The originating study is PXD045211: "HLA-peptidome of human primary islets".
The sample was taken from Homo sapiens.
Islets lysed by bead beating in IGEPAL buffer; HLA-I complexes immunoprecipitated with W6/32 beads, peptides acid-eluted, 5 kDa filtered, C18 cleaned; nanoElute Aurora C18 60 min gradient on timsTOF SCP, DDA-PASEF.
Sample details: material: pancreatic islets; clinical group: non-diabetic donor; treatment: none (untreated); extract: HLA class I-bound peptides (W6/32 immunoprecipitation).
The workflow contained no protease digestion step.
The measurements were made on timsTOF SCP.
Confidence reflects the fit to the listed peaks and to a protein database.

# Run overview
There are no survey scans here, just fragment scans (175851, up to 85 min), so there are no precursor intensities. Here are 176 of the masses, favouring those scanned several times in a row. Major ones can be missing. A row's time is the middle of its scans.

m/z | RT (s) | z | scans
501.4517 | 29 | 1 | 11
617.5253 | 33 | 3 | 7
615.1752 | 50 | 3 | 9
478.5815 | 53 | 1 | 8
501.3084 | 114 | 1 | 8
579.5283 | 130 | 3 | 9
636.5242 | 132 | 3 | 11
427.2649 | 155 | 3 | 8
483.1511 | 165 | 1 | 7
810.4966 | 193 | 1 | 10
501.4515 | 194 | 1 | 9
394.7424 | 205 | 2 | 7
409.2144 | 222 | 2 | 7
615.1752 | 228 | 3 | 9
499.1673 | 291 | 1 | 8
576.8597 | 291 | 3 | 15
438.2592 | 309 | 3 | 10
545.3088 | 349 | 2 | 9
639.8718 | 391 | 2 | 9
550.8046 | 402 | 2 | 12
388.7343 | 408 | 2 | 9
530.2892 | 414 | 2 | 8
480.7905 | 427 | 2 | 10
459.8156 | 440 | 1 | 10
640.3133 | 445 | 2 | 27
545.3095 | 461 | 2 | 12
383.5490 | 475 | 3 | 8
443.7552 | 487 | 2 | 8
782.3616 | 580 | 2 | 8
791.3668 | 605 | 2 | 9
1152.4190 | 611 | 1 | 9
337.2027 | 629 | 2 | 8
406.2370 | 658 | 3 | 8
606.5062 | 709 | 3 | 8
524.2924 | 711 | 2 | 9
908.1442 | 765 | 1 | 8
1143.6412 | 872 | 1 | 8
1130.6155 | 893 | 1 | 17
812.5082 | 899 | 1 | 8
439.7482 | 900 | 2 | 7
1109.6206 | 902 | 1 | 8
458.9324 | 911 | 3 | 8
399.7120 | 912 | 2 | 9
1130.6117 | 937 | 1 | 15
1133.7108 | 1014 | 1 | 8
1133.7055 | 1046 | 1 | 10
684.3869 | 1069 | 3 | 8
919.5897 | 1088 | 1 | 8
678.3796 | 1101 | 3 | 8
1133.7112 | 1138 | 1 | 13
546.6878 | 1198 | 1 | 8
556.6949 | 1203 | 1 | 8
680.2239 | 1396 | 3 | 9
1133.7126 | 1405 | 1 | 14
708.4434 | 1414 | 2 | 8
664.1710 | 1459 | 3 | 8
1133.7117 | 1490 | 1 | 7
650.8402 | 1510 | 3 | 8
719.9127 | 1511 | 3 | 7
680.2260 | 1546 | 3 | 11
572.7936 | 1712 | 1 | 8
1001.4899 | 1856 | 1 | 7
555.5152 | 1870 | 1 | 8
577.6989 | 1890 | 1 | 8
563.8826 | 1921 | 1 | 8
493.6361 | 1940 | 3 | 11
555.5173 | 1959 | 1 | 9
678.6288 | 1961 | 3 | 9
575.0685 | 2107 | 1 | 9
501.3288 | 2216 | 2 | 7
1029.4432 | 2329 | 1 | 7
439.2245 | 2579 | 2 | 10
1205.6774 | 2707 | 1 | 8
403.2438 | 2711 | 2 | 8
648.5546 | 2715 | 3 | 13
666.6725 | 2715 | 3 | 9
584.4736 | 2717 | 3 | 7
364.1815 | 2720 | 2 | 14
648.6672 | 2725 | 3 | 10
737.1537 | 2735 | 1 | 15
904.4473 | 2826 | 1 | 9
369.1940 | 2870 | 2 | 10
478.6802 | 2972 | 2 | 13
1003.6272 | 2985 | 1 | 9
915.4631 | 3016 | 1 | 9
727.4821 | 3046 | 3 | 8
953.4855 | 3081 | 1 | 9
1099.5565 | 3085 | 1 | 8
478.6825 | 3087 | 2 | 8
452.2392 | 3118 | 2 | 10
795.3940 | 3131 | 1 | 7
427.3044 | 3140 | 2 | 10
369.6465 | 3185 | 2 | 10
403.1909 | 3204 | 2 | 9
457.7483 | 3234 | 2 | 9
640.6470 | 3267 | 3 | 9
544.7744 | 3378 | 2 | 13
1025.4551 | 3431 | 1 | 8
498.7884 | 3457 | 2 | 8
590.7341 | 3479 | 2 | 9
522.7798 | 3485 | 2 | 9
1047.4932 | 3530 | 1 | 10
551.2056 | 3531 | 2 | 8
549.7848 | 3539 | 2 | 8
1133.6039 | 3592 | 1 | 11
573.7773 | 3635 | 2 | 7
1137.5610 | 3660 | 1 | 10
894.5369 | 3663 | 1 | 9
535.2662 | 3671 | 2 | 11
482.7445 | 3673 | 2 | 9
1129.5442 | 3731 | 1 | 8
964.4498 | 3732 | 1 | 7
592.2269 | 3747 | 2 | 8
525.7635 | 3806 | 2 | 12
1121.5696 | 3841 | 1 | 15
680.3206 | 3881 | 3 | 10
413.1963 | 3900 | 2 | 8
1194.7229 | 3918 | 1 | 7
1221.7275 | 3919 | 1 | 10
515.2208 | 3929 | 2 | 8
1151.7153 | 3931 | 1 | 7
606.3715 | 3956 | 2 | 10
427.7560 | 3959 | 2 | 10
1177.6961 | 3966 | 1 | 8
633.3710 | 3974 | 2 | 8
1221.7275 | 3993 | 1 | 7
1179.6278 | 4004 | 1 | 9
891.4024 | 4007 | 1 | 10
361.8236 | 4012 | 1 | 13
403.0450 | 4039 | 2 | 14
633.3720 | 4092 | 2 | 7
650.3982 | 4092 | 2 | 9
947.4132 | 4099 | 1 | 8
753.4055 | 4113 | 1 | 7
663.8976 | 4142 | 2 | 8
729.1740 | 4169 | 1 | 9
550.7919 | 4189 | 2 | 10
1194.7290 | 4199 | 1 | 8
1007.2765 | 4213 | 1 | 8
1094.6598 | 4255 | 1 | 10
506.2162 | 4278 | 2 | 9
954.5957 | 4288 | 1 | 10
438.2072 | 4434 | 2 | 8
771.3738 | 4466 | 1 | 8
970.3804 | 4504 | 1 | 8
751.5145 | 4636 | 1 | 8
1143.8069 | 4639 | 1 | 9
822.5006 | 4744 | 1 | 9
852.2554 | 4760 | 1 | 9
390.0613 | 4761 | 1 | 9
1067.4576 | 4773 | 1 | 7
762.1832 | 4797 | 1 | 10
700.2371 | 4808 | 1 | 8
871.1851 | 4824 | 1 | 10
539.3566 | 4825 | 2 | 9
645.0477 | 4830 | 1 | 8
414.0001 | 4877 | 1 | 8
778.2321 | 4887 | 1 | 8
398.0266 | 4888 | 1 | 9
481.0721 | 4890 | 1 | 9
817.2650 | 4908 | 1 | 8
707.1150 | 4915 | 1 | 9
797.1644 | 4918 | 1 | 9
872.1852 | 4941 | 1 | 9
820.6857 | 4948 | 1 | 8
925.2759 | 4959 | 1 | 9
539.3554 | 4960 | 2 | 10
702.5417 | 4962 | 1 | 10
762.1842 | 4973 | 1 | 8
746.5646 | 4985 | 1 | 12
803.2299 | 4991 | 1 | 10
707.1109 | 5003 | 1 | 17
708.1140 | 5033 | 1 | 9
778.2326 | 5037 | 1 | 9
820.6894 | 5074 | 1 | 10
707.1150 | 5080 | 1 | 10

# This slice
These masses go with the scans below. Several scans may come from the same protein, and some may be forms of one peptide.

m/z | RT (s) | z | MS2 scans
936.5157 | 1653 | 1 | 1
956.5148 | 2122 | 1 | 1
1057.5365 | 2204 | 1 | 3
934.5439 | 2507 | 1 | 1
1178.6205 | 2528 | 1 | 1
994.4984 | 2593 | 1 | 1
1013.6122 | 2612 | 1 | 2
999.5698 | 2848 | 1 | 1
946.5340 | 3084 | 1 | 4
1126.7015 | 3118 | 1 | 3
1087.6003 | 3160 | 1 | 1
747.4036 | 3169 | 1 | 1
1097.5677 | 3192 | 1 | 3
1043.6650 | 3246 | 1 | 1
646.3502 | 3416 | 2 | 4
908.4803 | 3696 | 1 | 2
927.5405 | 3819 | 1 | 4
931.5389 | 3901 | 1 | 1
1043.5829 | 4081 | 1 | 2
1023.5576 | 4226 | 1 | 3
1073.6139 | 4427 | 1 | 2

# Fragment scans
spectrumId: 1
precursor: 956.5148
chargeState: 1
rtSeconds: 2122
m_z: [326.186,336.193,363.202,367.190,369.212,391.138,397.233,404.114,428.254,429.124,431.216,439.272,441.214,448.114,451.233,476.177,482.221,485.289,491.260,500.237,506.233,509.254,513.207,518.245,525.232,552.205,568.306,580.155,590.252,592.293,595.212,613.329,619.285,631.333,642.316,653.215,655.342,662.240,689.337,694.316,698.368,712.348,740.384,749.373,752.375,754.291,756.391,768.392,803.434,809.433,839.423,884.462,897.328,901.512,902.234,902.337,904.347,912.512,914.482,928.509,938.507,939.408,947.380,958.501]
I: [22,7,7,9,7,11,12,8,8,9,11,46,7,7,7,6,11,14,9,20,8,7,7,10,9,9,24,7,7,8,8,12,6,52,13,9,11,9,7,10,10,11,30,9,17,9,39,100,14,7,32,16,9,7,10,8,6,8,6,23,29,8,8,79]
Assigned peaks: [(768.39, "b7"), (631.33, "b6"), (439.27, "y4"), (756.39, "y7"), (839.42, "b8"), (938.51, "prec-H2O"), (568.31, "y5"), (326.19, "y3"), (500.24, "b5-H2O"), (613.33, "b6-H2O"), (431.22, "int(ITSE)"), (655.34, "y6"), (518.25, "b5"), (451.23, "int(ELHA)")]
What it could be:
  SITSELHAV, 99%
Source protein: ATP-dependent DNA helicase Q1 (RECQL, P46063)

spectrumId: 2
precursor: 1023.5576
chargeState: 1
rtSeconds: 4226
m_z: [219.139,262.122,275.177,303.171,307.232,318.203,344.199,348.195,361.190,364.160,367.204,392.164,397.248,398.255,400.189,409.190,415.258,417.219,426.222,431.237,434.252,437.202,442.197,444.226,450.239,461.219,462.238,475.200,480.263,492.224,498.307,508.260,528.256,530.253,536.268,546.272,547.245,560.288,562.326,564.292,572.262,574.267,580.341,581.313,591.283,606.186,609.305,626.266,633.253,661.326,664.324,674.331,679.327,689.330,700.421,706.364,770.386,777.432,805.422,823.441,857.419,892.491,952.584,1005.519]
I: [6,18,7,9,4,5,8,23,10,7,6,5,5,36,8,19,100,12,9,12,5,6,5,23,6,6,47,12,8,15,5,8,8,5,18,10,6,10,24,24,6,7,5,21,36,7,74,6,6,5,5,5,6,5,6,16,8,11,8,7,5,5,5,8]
Assigned peaks: [(415.26, "y4"), (609.31, "b5"), (462.24, "b4"), (591.28, "b5-H2O"), (562.33, "y5"), (444.23, "b4-H2O"), (348.20, "b3"), (581.31, "a5"), (409.19, "int(FNF)"), (262.12, "int(FN)"), (706.36, "b6"), (431.24, "int(FPVS)"), (777.43, "a7"), (361.19, "int(VFN)"), (805.42, "b7"), (344.20, "int(FPV)"), (508.26, "int(VFNF)"), (823.44, "y7"), (219.14, "y2"), (318.20, "y3"), (689.33, "b6-NH3"), (397.25, "y4-H2O")]
What it could be:
  TVFNFPVSI, 99%
Source protein: Dual specificity protein phosphatase 1 (DUSP1, P28562)

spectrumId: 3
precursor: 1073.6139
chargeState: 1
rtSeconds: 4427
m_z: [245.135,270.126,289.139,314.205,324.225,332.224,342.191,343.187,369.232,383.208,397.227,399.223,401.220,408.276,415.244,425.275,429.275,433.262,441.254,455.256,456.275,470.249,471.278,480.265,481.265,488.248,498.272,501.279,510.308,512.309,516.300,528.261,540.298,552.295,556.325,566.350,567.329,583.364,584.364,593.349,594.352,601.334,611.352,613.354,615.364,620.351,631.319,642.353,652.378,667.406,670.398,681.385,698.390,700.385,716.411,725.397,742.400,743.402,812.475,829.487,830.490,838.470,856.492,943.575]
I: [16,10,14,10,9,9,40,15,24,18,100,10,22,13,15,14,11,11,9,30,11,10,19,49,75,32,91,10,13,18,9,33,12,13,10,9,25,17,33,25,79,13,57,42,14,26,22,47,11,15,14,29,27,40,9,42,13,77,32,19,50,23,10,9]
Assigned peaks: [(342.19, "b3"), (455.26, "b4"), (829.49, "y7"), (245.14, "b2"), (415.24, "y4-H2O"), (742.40, "b6"), (601.33, "y5-H2O"), (433.26, "y4"), (314.21, "y3-H2O"), (332.22, "y3")]
What it could be:
  MLPLWTLSL, 90%
Source protein: Pancreatic triacylglycerol lipase (PNLIP, P16233)

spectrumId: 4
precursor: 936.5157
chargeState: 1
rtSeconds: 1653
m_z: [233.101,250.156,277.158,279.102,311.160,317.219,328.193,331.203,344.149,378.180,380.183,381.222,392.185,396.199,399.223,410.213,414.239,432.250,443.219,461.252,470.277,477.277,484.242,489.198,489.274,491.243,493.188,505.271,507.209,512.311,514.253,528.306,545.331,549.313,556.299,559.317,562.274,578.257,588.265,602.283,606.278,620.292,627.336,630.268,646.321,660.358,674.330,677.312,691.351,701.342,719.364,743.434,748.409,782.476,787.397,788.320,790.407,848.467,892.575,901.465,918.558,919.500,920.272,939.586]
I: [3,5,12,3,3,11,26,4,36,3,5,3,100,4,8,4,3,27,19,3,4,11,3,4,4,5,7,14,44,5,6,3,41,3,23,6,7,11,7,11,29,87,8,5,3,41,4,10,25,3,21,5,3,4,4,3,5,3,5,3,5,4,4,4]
Assigned peaks: [(392.19, "b3"), (620.29, "b5"), (507.21, "int(YDID)"), (545.33, "y5"), (660.36, "y6"), (344.15, "int(DID)"), (432.25, "y4"), (328.19, "int(IDV)"), (719.36, "b6"), (443.22, "int(DIDV)"), (505.27, "b4"), (277.16, "b2"), (602.28, "b5-H2O"), (477.28, "a4"), (317.22, "y3"), (399.22, "int(IDVA)"), (790.41, "b7"), (919.50, "prec-NH3"), (414.24, "y4-H2O"), (279.10, "int(YD)"), (701.34, "b6-H2O"), (528.31, "y5-NH3")]
What it could be:
  LYDIDVAK, 90%
  LYDLDLGK, 5%
Source protein: Large ribosomal subunit protein uL23 (RPL23A, P62750)

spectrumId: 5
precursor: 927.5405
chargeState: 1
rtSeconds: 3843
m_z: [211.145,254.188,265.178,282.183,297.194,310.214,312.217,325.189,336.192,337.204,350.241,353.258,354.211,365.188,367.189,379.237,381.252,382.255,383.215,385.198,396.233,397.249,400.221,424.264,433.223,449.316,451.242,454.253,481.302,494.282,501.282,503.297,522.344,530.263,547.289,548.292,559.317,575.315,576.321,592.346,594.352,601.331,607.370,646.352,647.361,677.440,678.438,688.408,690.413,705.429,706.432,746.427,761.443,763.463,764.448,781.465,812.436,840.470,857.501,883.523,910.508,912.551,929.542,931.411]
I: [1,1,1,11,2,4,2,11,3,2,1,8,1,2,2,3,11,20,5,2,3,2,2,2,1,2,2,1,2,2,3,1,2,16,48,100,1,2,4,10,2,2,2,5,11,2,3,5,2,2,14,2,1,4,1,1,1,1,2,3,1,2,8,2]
Assigned peaks: [(547.29, "y5"), (530.26, "y5-NH3"), (282.18, "b3"), (381.25, "b4"), (325.19, "int(PNL)"), (592.35, "b6"), (353.26, "a4"), (688.41, "b7-NH3"), (646.35, "y6"), (310.21, "int(PIV)"), (336.19, "y3"), (705.43, "b7"), (677.44, "a7"), (575.32, "b6-NH3"), (254.19, "a3"), (910.51, "prec-NH3")]
What it could be:
  APIVPNLGF, 99%
Source protein: Pancreatic triacylglycerol lipase (PNLIP, P16233)

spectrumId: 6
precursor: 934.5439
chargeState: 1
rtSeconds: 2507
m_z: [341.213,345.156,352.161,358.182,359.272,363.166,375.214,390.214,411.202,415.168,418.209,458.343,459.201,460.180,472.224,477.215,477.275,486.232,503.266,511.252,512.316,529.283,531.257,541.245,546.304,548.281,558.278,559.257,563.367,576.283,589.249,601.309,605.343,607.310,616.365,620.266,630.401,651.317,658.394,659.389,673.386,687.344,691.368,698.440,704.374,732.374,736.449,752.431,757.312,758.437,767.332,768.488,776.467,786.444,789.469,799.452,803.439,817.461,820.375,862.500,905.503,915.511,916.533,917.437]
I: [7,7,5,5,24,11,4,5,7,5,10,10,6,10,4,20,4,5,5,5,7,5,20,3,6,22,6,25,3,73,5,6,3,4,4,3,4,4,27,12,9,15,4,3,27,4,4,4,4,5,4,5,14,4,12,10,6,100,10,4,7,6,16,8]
Assigned peaks: [(817.46, "b8"), (576.28, "b6"), (704.37, "b7"), (559.26, "b6-NH3"), (359.27, "y3"), (548.28, "a6"), (477.22, "b5"), (916.53, "prec-H2O"), (687.34, "b7-NH3"), (776.47, "y7"), (789.47, "a8"), (363.17, "b4"), (458.34, "y4"), (799.45, "b8-H2O"), (460.18, "b5-NH3"), (418.21, "int(FGNV)"), (345.16, "b4-H2O"), (558.28, "b6-H2O"), (459.20, "b5-H2O")]
What it could be:
  SAFGNVKLV, 99%
Source protein: Rho-related BTB domain-containing protein 3 (RHOBTB3, O94955)

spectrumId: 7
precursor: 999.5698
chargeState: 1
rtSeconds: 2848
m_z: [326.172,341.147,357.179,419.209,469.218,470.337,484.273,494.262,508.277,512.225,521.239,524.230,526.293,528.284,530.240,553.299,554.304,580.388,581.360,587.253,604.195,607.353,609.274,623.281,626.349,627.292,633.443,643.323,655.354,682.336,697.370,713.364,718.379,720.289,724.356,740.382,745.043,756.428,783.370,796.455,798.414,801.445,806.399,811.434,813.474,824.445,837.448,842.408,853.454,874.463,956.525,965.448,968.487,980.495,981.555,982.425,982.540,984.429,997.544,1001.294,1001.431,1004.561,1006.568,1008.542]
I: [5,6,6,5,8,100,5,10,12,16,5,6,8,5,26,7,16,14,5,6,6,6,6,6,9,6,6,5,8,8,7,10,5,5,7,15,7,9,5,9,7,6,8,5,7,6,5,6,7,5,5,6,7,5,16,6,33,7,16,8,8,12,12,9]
Assigned peaks: [(470.34, "y4"), (982.54, "prec-NH3"), (530.24, "b5"), (512.23, "b5-H2O"), (981.56, "prec-H2O"), (740.38, "b7"), (796.46, "y8-NH3"), (813.47, "y8"), (853.45, "b8"), (609.27, "b6-H2O"), (627.29, "b6"), (581.36, "y5-NH3")]
What it could be:
  WGGTQPLLK, 99%
Source protein: Transmembrane protein 234 (TMEM234, Q8WY98)

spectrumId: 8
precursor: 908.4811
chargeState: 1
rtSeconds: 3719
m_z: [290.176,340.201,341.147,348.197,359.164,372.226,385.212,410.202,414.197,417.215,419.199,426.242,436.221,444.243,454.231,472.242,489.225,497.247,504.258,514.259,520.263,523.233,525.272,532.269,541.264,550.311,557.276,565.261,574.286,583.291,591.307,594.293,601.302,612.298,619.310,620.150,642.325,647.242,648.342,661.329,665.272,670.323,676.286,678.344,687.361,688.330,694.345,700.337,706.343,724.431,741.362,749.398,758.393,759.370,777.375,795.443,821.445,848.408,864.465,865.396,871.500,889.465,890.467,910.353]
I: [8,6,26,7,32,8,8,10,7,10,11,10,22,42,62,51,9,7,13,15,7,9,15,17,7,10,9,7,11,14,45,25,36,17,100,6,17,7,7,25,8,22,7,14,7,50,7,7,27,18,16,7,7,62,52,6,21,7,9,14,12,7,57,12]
Assigned peaks: [(619.31, "b6"), (759.37, "b8-H2O"), (454.23, "b5-H2O"), (890.47, "prec-H2O"), (777.38, "b8"), (472.24, "b5"), (688.33, "b7-H2O"), (591.31, "a6"), (444.24, "a5"), (601.30, "b6-H2O"), (359.16, "b4"), (706.34, "b7"), (341.15, "b4-H2O"), (821.45, "y8"), (678.34, "a7"), (550.31, "y5"), (385.21, "int(PSSL)"), (290.18, "y3"), (348.20, "int(SLF)")]
What it could be:
  SPSSLFSAL, 95%
Source protein: Phosphatidate phosphatase LPIN1 (LPIN1, Q14693) (or a close relative)

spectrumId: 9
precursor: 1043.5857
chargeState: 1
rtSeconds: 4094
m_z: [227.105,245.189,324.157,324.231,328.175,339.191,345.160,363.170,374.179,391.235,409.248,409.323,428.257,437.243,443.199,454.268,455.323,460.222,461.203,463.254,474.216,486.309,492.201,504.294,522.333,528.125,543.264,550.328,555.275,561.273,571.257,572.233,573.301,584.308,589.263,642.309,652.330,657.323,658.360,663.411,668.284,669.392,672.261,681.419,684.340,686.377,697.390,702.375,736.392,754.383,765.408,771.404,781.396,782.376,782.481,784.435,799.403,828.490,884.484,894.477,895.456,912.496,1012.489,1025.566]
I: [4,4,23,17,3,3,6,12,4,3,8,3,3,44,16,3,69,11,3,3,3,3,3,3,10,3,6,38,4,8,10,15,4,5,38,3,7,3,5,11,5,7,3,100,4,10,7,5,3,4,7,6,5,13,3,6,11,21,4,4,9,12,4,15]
Assigned peaks: [(681.42, "y6"), (455.32, "y4"), (437.24, "int(PEPL)"), (550.33, "int(PEPLI)"), (589.26, "b5"), (324.16, "int(PEP)"), (828.49, "y7"), (324.23, "int(PLI)"), (443.20, "b4-NH3"), (1025.57, "prec-H2O"), (572.23, "b5-NH3"), (782.38, "b7-NH3"), (912.50, "b8"), (363.17, "b3"), (799.40, "b7"), (460.22, "b4"), (663.41, "y6-H2O"), (571.26, "b5-H2O"), (895.46, "b8-NH3"), (561.27, "a5"), (771.40, "a7"), (781.40, "b7-H2O"), (227.11, "int(PE)"), (374.18, "int(FPE)"), (894.48, "b8-H2O"), (884.48, "a8"), (245.19, "y2"), (461.20, "int(SFPE)")]
What it could be:
  QSFPEPLII, 99%
Source protein: Bromodomain adjacent to zinc finger domain protein 1A (BAZ1A, Q9NRL2)

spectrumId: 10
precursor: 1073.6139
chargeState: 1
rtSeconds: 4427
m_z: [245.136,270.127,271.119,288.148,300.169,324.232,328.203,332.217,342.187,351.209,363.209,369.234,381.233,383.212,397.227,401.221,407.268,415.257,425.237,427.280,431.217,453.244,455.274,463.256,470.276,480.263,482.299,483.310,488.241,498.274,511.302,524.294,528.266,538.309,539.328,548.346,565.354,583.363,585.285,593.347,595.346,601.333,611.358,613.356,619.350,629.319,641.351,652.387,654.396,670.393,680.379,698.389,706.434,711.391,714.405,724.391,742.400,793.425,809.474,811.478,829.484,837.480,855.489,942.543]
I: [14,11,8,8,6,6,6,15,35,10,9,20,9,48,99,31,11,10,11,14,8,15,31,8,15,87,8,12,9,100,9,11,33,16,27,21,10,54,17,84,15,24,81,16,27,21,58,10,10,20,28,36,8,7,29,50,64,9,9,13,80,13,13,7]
Same precursor as scan 3 and at about the same time. The peaks in common include that scan's b2, b3, b6, y3 and y7.
Assigned peaks: [(498.27, "int(PLWT)"), (397.23, "int(PLW)"), (611.36, "int(PLWTL)"), (829.48, "y7"), (742.40, "b6"), (641.35, "b5"), (724.39, "b6-H2O"), (383.21, "int(LWT-H2O)"), (698.39, "int(PLWTLS)"), (342.19, "b3"), (455.27, "b4"), (401.22, "int(LWT)"), (714.41, "a6"), (619.35, "y5"), (601.33, "y5-H2O"), (613.36, "a5"), (332.22, "y3"), (245.14, "b2"), (427.28, "a4"), (855.49, "b7"), (837.48, "b7-H2O"), (811.48, "y7-H2O"), (415.26, "y4-H2O"), (324.23, "int(LPL)")]
What it could be:
  MLPLWTLSL, 99%
Source protein: Pancreatic triacylglycerol lipase (PNLIP, P16233)

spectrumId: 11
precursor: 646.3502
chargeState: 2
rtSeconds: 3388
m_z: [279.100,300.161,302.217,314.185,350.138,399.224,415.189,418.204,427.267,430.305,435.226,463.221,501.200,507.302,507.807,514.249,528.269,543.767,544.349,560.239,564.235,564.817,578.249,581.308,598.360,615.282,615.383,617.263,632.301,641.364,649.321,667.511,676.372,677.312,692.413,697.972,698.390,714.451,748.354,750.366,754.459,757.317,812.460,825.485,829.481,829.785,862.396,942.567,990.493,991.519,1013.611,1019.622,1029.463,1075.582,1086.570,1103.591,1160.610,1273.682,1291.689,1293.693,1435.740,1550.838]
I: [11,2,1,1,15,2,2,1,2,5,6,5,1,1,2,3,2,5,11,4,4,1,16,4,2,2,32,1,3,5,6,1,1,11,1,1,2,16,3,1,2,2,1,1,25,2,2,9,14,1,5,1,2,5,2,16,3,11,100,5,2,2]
Assigned peaks: [(1291.69, "prec"), (615.38, "y6"), (829.48, "y8"), (578.25, "b5"), (714.45, "y7"), (1103.59, "b10"), (350.14, "b3"), (990.49, "b9"), (544.35, "y5"), (279.10, "b2"), (677.31, "b6"), (942.57, "y9"), (649.32, "a6"), (435.23, "a4"), (463.22, "b4"), (430.31, "y4"), (543.77, "b10-NH3^2"), (1013.61, "y10"), (1075.58, "a10"), (560.24, "b5-H2O"), (1160.61, "b11"), (748.35, "b7"), (427.27, "int(ANKI)"), (415.19, "int(DALD)"), (399.22, "int(ALDV)"), (300.16, "int(DAL)"), (598.36, "y6-NH3"), (862.40, "b8"), (1086.57, "b10-NH3"), (507.30, "y10^2"), (302.22, "y3"), (812.46, "y8-NH3"), (314.19, "int(ANK)"), (564.82, "y11^2")]
What it could be:
  YDALDVANKIGI, 99%
Source protein: Large ribosomal subunit protein uL23 (RPL23A, P62750)

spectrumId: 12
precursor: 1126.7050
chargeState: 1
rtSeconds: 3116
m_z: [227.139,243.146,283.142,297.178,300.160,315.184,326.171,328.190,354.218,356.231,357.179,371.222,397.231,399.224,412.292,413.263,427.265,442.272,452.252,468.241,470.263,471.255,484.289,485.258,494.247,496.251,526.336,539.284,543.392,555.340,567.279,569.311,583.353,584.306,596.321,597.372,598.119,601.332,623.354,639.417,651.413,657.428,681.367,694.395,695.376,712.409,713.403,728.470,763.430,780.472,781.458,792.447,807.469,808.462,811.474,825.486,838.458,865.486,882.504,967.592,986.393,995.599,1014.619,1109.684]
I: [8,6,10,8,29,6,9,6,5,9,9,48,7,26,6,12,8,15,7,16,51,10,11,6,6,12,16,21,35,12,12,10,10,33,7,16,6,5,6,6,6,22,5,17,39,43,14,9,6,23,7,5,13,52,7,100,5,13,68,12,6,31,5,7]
Assigned peaks: [(825.49, "b8"), (882.50, "b9"), (808.46, "b8-NH3"), (470.26, "b5"), (712.41, "b7"), (695.38, "b7-NH3"), (543.39, "y5"), (584.31, "b6"), (995.60, "b10"), (300.16, "b3"), (399.22, "b4"), (657.43, "y6"), (694.40, "b7-H2O"), (442.27, "a5"), (713.40, "b7+i"), (807.47, "b8-H2O"), (865.49, "b9-NH3"), (967.59, "a10"), (567.28, "b6-NH3"), (728.47, "y7"), (356.23, "int(NKI)"), (427.27, "int(ANKI)"), (452.25, "b5-H2O"), (1109.68, "prec-NH3"), (243.15, "int(NK)"), (412.29, "int(KIGI)"), (328.19, "int(LDV)")]
What it could be:
  ALDVANKIGII, 99%
Source protein: Large ribosomal subunit protein uL23 (RPL23A, P62750)

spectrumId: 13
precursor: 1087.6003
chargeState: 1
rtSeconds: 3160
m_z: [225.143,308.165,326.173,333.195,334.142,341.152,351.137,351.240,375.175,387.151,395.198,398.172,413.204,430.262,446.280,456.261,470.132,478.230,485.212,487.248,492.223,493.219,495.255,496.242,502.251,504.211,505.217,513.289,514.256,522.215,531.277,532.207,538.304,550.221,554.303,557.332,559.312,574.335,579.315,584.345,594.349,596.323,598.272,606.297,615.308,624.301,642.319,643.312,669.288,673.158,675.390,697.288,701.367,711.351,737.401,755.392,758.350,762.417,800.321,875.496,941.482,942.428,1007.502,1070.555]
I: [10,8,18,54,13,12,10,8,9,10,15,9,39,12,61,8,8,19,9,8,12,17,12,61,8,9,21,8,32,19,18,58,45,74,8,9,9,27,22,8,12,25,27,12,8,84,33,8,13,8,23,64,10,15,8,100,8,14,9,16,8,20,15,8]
Assigned peaks: [(755.39, "b7"), (624.30, "b6-H2O"), (446.28, "y3"), (496.24, "b5-H2O"), (333.20, "y2"), (413.20, "b4"), (642.32, "b6"), (514.26, "b5"), (574.34, "y4"), (675.39, "y5"), (326.17, "b3"), (875.50, "y7"), (395.20, "b4-H2O"), (762.42, "y6"), (737.40, "b7-H2O"), (941.48, "b8"), (1070.56, "prec-NH3"), (643.31, "b6+i")]
What it could be:
  [Gln->pyro-Glu]-QTLSTQLWK, 99%
Source protein: Stromal membrane-associated protein 1 (SMAP1, Q8IYB5)

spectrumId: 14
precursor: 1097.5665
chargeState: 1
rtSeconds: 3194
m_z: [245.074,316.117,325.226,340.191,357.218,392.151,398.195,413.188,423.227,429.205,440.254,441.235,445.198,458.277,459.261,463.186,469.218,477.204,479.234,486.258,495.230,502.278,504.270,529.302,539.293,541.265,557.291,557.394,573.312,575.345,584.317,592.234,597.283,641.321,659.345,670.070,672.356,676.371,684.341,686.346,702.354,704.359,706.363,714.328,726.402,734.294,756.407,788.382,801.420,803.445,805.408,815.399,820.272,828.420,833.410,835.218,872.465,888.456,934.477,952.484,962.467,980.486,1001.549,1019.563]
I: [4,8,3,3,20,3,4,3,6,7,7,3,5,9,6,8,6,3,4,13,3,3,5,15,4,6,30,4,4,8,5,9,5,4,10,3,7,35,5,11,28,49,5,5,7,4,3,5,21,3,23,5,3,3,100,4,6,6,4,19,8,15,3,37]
Assigned peaks: [(833.41, "b7"), (704.36, "b6"), (676.37, "a6"), (557.29, "b5"), (805.41, "a7"), (357.22, "b3"), (952.48, "a8"), (529.30, "a5"), (980.49, "b8"), (486.26, "b4"), (686.35, "b6-H2O"), (316.12, "int(DEA)"), (962.47, "b8-H2O"), (463.19, "int(DEAF)"), (429.21, "int(LDEA)"), (469.22, "b4-NH3"), (541.27, "y4"), (815.40, "b7-H2O"), (539.29, "b5-H2O"), (245.07, "int(DE)"), (477.20, "int(EAFE)"), (495.23, "int(AFEF)")]
What it could be:
  KLDEAFEFV, 99%
Source protein: Dual specificity protein phosphatase 1 (DUSP1, P28562)

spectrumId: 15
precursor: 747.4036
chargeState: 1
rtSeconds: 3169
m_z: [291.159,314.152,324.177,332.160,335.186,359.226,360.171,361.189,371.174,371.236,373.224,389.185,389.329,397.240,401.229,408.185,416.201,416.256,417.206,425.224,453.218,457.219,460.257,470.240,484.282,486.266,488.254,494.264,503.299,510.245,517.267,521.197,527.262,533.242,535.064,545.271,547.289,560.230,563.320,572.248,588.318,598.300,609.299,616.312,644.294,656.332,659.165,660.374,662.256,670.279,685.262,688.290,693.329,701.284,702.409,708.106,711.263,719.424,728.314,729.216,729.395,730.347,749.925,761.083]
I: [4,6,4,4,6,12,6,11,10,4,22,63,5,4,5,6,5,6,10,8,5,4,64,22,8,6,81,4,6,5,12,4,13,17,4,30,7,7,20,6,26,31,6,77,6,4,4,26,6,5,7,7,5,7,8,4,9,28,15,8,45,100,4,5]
Assigned peaks: [(488.25, "b5"), (616.31, "b7"), (460.26, "a5"), (389.19, "b4"), (729.40, "prec-H2O"), (598.30, "b7-H2O"), (545.27, "b6"), (660.37, "y7"), (588.32, "a7"), (470.24, "b5-H2O"), (563.32, "y6"), (527.26, "b6-H2O"), (359.23, "y4"), (361.19, "a4"), (371.17, "b4-H2O"), (416.26, "y5"), (332.16, "b3")]
What it could be:
  SPFGVGAL, 99%
Source protein: Armadillo repeat-containing protein 5 (ARMC5, Q96C12)

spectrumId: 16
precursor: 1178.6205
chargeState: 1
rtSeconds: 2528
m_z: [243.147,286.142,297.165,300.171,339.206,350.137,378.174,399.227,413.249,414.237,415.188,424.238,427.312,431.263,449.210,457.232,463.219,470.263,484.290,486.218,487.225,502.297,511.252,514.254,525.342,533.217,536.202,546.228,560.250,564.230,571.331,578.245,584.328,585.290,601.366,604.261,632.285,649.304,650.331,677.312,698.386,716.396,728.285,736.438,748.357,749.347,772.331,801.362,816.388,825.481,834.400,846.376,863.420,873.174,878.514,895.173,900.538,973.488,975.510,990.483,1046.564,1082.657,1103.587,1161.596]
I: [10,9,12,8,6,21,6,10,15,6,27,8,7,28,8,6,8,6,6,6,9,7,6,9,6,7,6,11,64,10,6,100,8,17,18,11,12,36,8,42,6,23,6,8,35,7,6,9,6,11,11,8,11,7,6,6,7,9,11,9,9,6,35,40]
Against scan 11, this peptide measures about 113.07 Da lighter. Shared peaks include scan 11's b3, b4, b5, b6, b7, b9 and b10. Shifted by that mass: scan 11's y7 to 601.37 (y6 here), y8 to 716.40 (y7 here), y10 to 900.54 (y9 here).
Assigned peaks: [(578.25, "b5"), (560.25, "b5-H2O"), (677.31, "b6"), (1161.60, "prec-NH3"), (1103.59, "b10"), (748.36, "b7"), (431.26, "y4"), (415.19, "int(DALD)"), (716.40, "y7"), (350.14, "b3"), (601.37, "y6"), (413.25, "y4-H2O"), (243.15, "int(NK)"), (399.23, "int(ALDV)"), (973.49, "b9-NH3"), (990.48, "b9"), (286.14, "int(DVA)"), (584.33, "y6-NH3"), (463.22, "b4"), (900.54, "y9"), (502.30, "y5"), (698.39, "y7-H2O")]
What it could be:
  YDALDVANKIG, 99%
Source protein: Large ribosomal subunit protein uL23 (RPL23A, P62750)

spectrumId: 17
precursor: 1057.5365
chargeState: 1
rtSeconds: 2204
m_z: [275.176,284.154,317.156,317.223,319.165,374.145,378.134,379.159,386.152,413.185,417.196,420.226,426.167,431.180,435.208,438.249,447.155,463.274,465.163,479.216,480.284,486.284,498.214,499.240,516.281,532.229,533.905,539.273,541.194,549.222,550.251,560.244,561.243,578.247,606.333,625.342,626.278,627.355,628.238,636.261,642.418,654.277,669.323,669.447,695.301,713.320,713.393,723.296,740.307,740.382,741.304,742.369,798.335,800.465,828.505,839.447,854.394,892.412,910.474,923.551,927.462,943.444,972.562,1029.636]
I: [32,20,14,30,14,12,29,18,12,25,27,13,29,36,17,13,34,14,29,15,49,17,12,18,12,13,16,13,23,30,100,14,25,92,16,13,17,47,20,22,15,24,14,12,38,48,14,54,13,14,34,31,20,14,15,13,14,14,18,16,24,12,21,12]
Assigned peaks: [(550.25, "a5"), (578.25, "b5"), (723.30, "b6-H2O"), (480.28, "y4"), (713.32, "a6"), (627.36, "y5"), (431.18, "b4"), (741.30, "b6"), (742.37, "y6"), (317.22, "y3"), (378.13, "int(DDF)"), (426.17, "int(DFY)"), (541.19, "int(DDFY)"), (560.24, "b5-H2O"), (854.39, "b7")]
What it could be:
  SLDDFYIGK, 99%
Source protein: Rho-related BTB domain-containing protein 3 (RHOBTB3, O94955)

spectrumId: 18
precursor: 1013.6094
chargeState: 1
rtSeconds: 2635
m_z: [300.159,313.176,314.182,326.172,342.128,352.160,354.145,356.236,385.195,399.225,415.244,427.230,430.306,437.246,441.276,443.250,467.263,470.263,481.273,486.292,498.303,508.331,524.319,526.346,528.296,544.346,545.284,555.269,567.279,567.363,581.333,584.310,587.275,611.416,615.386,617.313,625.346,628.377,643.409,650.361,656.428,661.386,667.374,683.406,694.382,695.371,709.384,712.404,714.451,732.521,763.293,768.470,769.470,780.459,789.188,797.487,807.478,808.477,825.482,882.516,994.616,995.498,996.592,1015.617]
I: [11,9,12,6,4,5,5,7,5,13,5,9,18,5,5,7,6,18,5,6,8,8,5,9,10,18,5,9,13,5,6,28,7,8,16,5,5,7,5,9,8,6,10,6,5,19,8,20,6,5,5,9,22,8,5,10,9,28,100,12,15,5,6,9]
Relative to scan 12, this peptide measures about 113.10 Da lighter. The peaks in common include scan 12's b3, b4, b5, b6, b7, b8 and b9. Moved by the same mass: scan 12's y5 to 430.31 (y4 here), y6 to 544.35 (y5 here), y7 to 615.39 (y6 here).
Assigned peaks: [(825.48, "b8"), (808.48, "b8-NH3"), (584.31, "b6"), (712.40, "b7"), (695.37, "b7-NH3"), (430.31, "y4"), (470.26, "b5"), (544.35, "y5"), (615.39, "y6"), (399.23, "b4"), (567.28, "b6-NH3"), (882.52, "b9"), (314.18, "int(ANK)"), (300.16, "b3"), (797.49, "a8"), (807.48, "b8-H2O"), (356.24, "int(NKI)"), (996.59, "prec-NH3"), (714.45, "y7"), (694.38, "b7-H2O")]
What it could be:
  ALDVANKIGI, 99%
Source protein: Large ribosomal subunit protein uL23 (RPL23A, P62750)

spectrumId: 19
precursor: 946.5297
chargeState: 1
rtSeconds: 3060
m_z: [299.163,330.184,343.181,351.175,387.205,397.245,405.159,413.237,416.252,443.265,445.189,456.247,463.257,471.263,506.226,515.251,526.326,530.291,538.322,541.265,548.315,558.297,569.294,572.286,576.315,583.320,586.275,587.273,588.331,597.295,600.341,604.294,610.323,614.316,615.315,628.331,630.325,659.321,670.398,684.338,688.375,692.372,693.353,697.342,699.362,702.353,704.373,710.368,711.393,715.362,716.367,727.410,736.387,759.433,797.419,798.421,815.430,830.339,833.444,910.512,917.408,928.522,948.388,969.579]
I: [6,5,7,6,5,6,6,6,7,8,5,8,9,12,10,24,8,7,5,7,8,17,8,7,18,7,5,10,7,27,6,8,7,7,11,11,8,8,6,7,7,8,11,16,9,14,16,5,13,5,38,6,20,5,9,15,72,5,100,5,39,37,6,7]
Assigned peaks: [(833.44, "y8"), (815.43, "b8"), (716.37, "b7"), (928.52, "prec-H2O"), (597.30, "b6-H2O"), (736.39, "y7"), (558.30, "b5"), (471.26, "b4"), (615.32, "b6"), (506.23, "int(PYSGT)"), (797.42, "b8-H2O"), (443.27, "a4"), (688.38, "a7")]
What it could be:
  LPPYSGTVL, 99%
Source protein: Ubiquitin carboxyl-terminal hydrolase 10 (USP10, Q14694)

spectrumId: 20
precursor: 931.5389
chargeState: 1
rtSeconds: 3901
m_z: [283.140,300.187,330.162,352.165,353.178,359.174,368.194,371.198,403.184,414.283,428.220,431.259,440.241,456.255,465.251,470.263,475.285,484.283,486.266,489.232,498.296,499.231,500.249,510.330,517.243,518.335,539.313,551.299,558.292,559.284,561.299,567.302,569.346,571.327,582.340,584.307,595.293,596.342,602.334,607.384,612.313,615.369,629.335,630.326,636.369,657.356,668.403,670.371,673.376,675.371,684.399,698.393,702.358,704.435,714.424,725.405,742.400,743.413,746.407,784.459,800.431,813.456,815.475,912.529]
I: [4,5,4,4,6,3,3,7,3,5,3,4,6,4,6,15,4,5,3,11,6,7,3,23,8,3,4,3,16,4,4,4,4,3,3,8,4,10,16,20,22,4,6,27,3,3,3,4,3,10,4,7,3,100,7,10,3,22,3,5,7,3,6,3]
Assigned peaks: [(630.33, "b6"), (743.41, "b7"), (612.31, "b6-H2O"), (602.33, "a6"), (725.41, "b7-H2O"), (596.34, "int(PNASLI)"), (517.24, "b5"), (499.23, "b5-H2O"), (800.43, "b8"), (784.46, "y8"), (283.14, "int(PNA)"), (670.37, "y7-NH3"), (359.17, "b3")]
What it could be:
  FPNASLIGL, 95%
Source protein: ATP-dependent DNA helicase Q1 (RECQL, P46063)
Apparently also in the isolation window: LLPPPPLLA (1+), giving y5 510.33, b5 518.34, y6 607.38, y7 704.44

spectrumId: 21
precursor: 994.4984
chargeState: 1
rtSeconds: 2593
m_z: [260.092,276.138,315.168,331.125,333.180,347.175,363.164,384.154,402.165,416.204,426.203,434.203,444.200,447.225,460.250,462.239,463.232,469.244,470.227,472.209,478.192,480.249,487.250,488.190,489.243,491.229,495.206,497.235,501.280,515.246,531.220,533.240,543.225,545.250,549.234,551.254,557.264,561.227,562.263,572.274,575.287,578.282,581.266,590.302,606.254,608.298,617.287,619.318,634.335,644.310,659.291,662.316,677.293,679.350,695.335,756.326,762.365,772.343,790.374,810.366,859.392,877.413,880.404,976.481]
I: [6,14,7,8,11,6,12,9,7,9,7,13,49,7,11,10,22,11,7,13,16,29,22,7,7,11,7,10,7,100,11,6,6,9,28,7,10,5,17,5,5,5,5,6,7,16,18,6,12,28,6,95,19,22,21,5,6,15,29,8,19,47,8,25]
Assigned peaks: [(515.25, "b6"), (662.32, "b7"), (444.20, "b5"), (877.41, "b9"), (790.37, "b8"), (480.25, "y4"), (644.31, "b7-H2O"), (976.48, "prec-H2O"), (487.25, "a6"), (695.34, "y7"), (859.39, "b9-H2O"), (608.30, "y6"), (772.34, "b8-H2O"), (276.14, "int(FQ)"), (434.20, "int(AFQS)"), (363.16, "int(FQS)"), (333.18, "y3"), (497.24, "b6-H2O"), (462.24, "y4-H2O"), (331.13, "int(DSGA)"), (810.37, "y8"), (315.17, "y3-H2O"), (426.20, "b5-H2O"), (347.18, "int(AFQ)"), (260.09, "int(DSG)"), (590.30, "y6-H2O")]
What it could be:
  ALDSGAFQSV, 99%
Source protein: N-acylneuraminate cytidylyltransferase (CMAS, Q8NFW8)

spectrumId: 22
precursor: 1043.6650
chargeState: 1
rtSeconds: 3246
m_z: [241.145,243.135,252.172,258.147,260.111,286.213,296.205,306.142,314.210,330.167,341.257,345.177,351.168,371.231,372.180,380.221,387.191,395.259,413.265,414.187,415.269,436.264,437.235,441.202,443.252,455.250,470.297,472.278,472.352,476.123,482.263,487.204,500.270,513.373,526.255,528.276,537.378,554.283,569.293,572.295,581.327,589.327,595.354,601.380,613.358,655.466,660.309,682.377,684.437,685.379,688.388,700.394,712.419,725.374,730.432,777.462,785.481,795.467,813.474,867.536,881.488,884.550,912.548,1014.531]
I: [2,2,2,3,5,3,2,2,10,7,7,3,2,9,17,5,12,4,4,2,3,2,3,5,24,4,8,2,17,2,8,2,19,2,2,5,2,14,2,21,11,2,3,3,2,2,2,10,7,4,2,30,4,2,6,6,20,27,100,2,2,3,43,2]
Assigned peaks: [(813.47, "b7"), (912.55, "b8"), (700.39, "b6"), (795.47, "b7-H2O"), (443.25, "b4"), (572.30, "b5"), (785.48, "a7"), (500.27, "int(LEEK)"), (472.35, "y4"), (372.18, "int(LEE)"), (554.28, "b5-H2O"), (387.19, "int(EEK)"), (682.38, "b6-H2O"), (314.21, "b3"), (371.23, "int(EKL)"), (470.30, "int(EKLV)"), (341.26, "int(KLV)"), (730.43, "y6"), (712.42, "y6-H2O"), (884.55, "a8"), (258.15, "int(EK)"), (286.21, "a3"), (601.38, "y5"), (243.14, "int(LE)")]
What it could be:
  SLLEEKLVL, 90%
Source protein: Biorientation of chromosomes in cell division protein 1-like 1 (BOD1L1, Q8NFC6)

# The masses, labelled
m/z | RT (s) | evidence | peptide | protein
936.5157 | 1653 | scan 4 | LYDIDVAK | RPL23A
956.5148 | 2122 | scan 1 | SITSELHAV | RECQL
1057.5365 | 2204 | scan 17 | SLDDFYIGK | RHOBTB3
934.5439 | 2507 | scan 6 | SAFGNVKLV | RHOBTB3
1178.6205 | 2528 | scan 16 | YDALDVANKIG | RPL23A
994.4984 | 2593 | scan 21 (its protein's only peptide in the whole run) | ALDSGAFQSV | CMAS (rests on one peptide)
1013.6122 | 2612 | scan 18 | ALDVANKIGI | RPL23A
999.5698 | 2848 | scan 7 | WGGTQPLLK | TMEM234
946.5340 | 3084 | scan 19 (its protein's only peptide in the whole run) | LPPYSGTVL | USP10 (rests on one peptide)
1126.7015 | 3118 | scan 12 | ALDVANKIGII | RPL23A
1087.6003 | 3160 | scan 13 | [Gln->pyro-Glu]-QTLSTQLWK | SMAP1
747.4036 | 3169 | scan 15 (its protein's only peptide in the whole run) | SPFGVGAL | ARMC5 (rests on one peptide)
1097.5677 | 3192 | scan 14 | KLDEAFEFV | DUSP1
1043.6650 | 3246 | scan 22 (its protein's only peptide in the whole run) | SLLEEKLVL | BOD1L1 (rests on one peptide)
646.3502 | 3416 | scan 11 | YDALDVANKIGI | RPL23A
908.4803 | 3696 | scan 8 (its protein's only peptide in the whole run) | SPSSLFSAL | LPIN1 (or a close relative) (rests on one peptide)
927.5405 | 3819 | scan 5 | APIVPNLGF | PNLIP
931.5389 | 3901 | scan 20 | FPNASLIGL | RECQL
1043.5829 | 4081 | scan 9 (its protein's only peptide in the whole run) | QSFPEPLII | BAZ1A (rests on one peptide)
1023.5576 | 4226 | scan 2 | TVFNFPVSI | DUSP1
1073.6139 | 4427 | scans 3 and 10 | MLPLWTLSL | PNLIP

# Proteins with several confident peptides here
- Scans 1 and 20: 2 peptides of ATP-dependent DNA helicase Q1 (RECQL, P46063). These scans cover residues 13-21 and 245-253 of its 649 residues.
- Scans 2 and 14: 2 peptides of Dual specificity protein phosphatase 1 (DUSP1, P28562). These scans cover residues 280-288 and 337-345 of its 367 residues.
- Scans 3, 5 and 10: 2 peptides of Pancreatic triacylglycerol lipase (PNLIP, P16233). These scans cover residues 1-9 and 224-232 of its 465 residues.
- Scans 4, 11, 12, 16 and 18: 5 peptides of Large ribosomal subunit protein uL23 (RPL23A, P62750). These scans cover residues 116-123 and 144-156 of its 156 residues.
- Scans 6 and 17: 2 peptides of Rho-related BTB domain-containing protein 3 (RHOBTB3, O94955). These scans cover residues 61-69 and 177-185 of its 611 residues.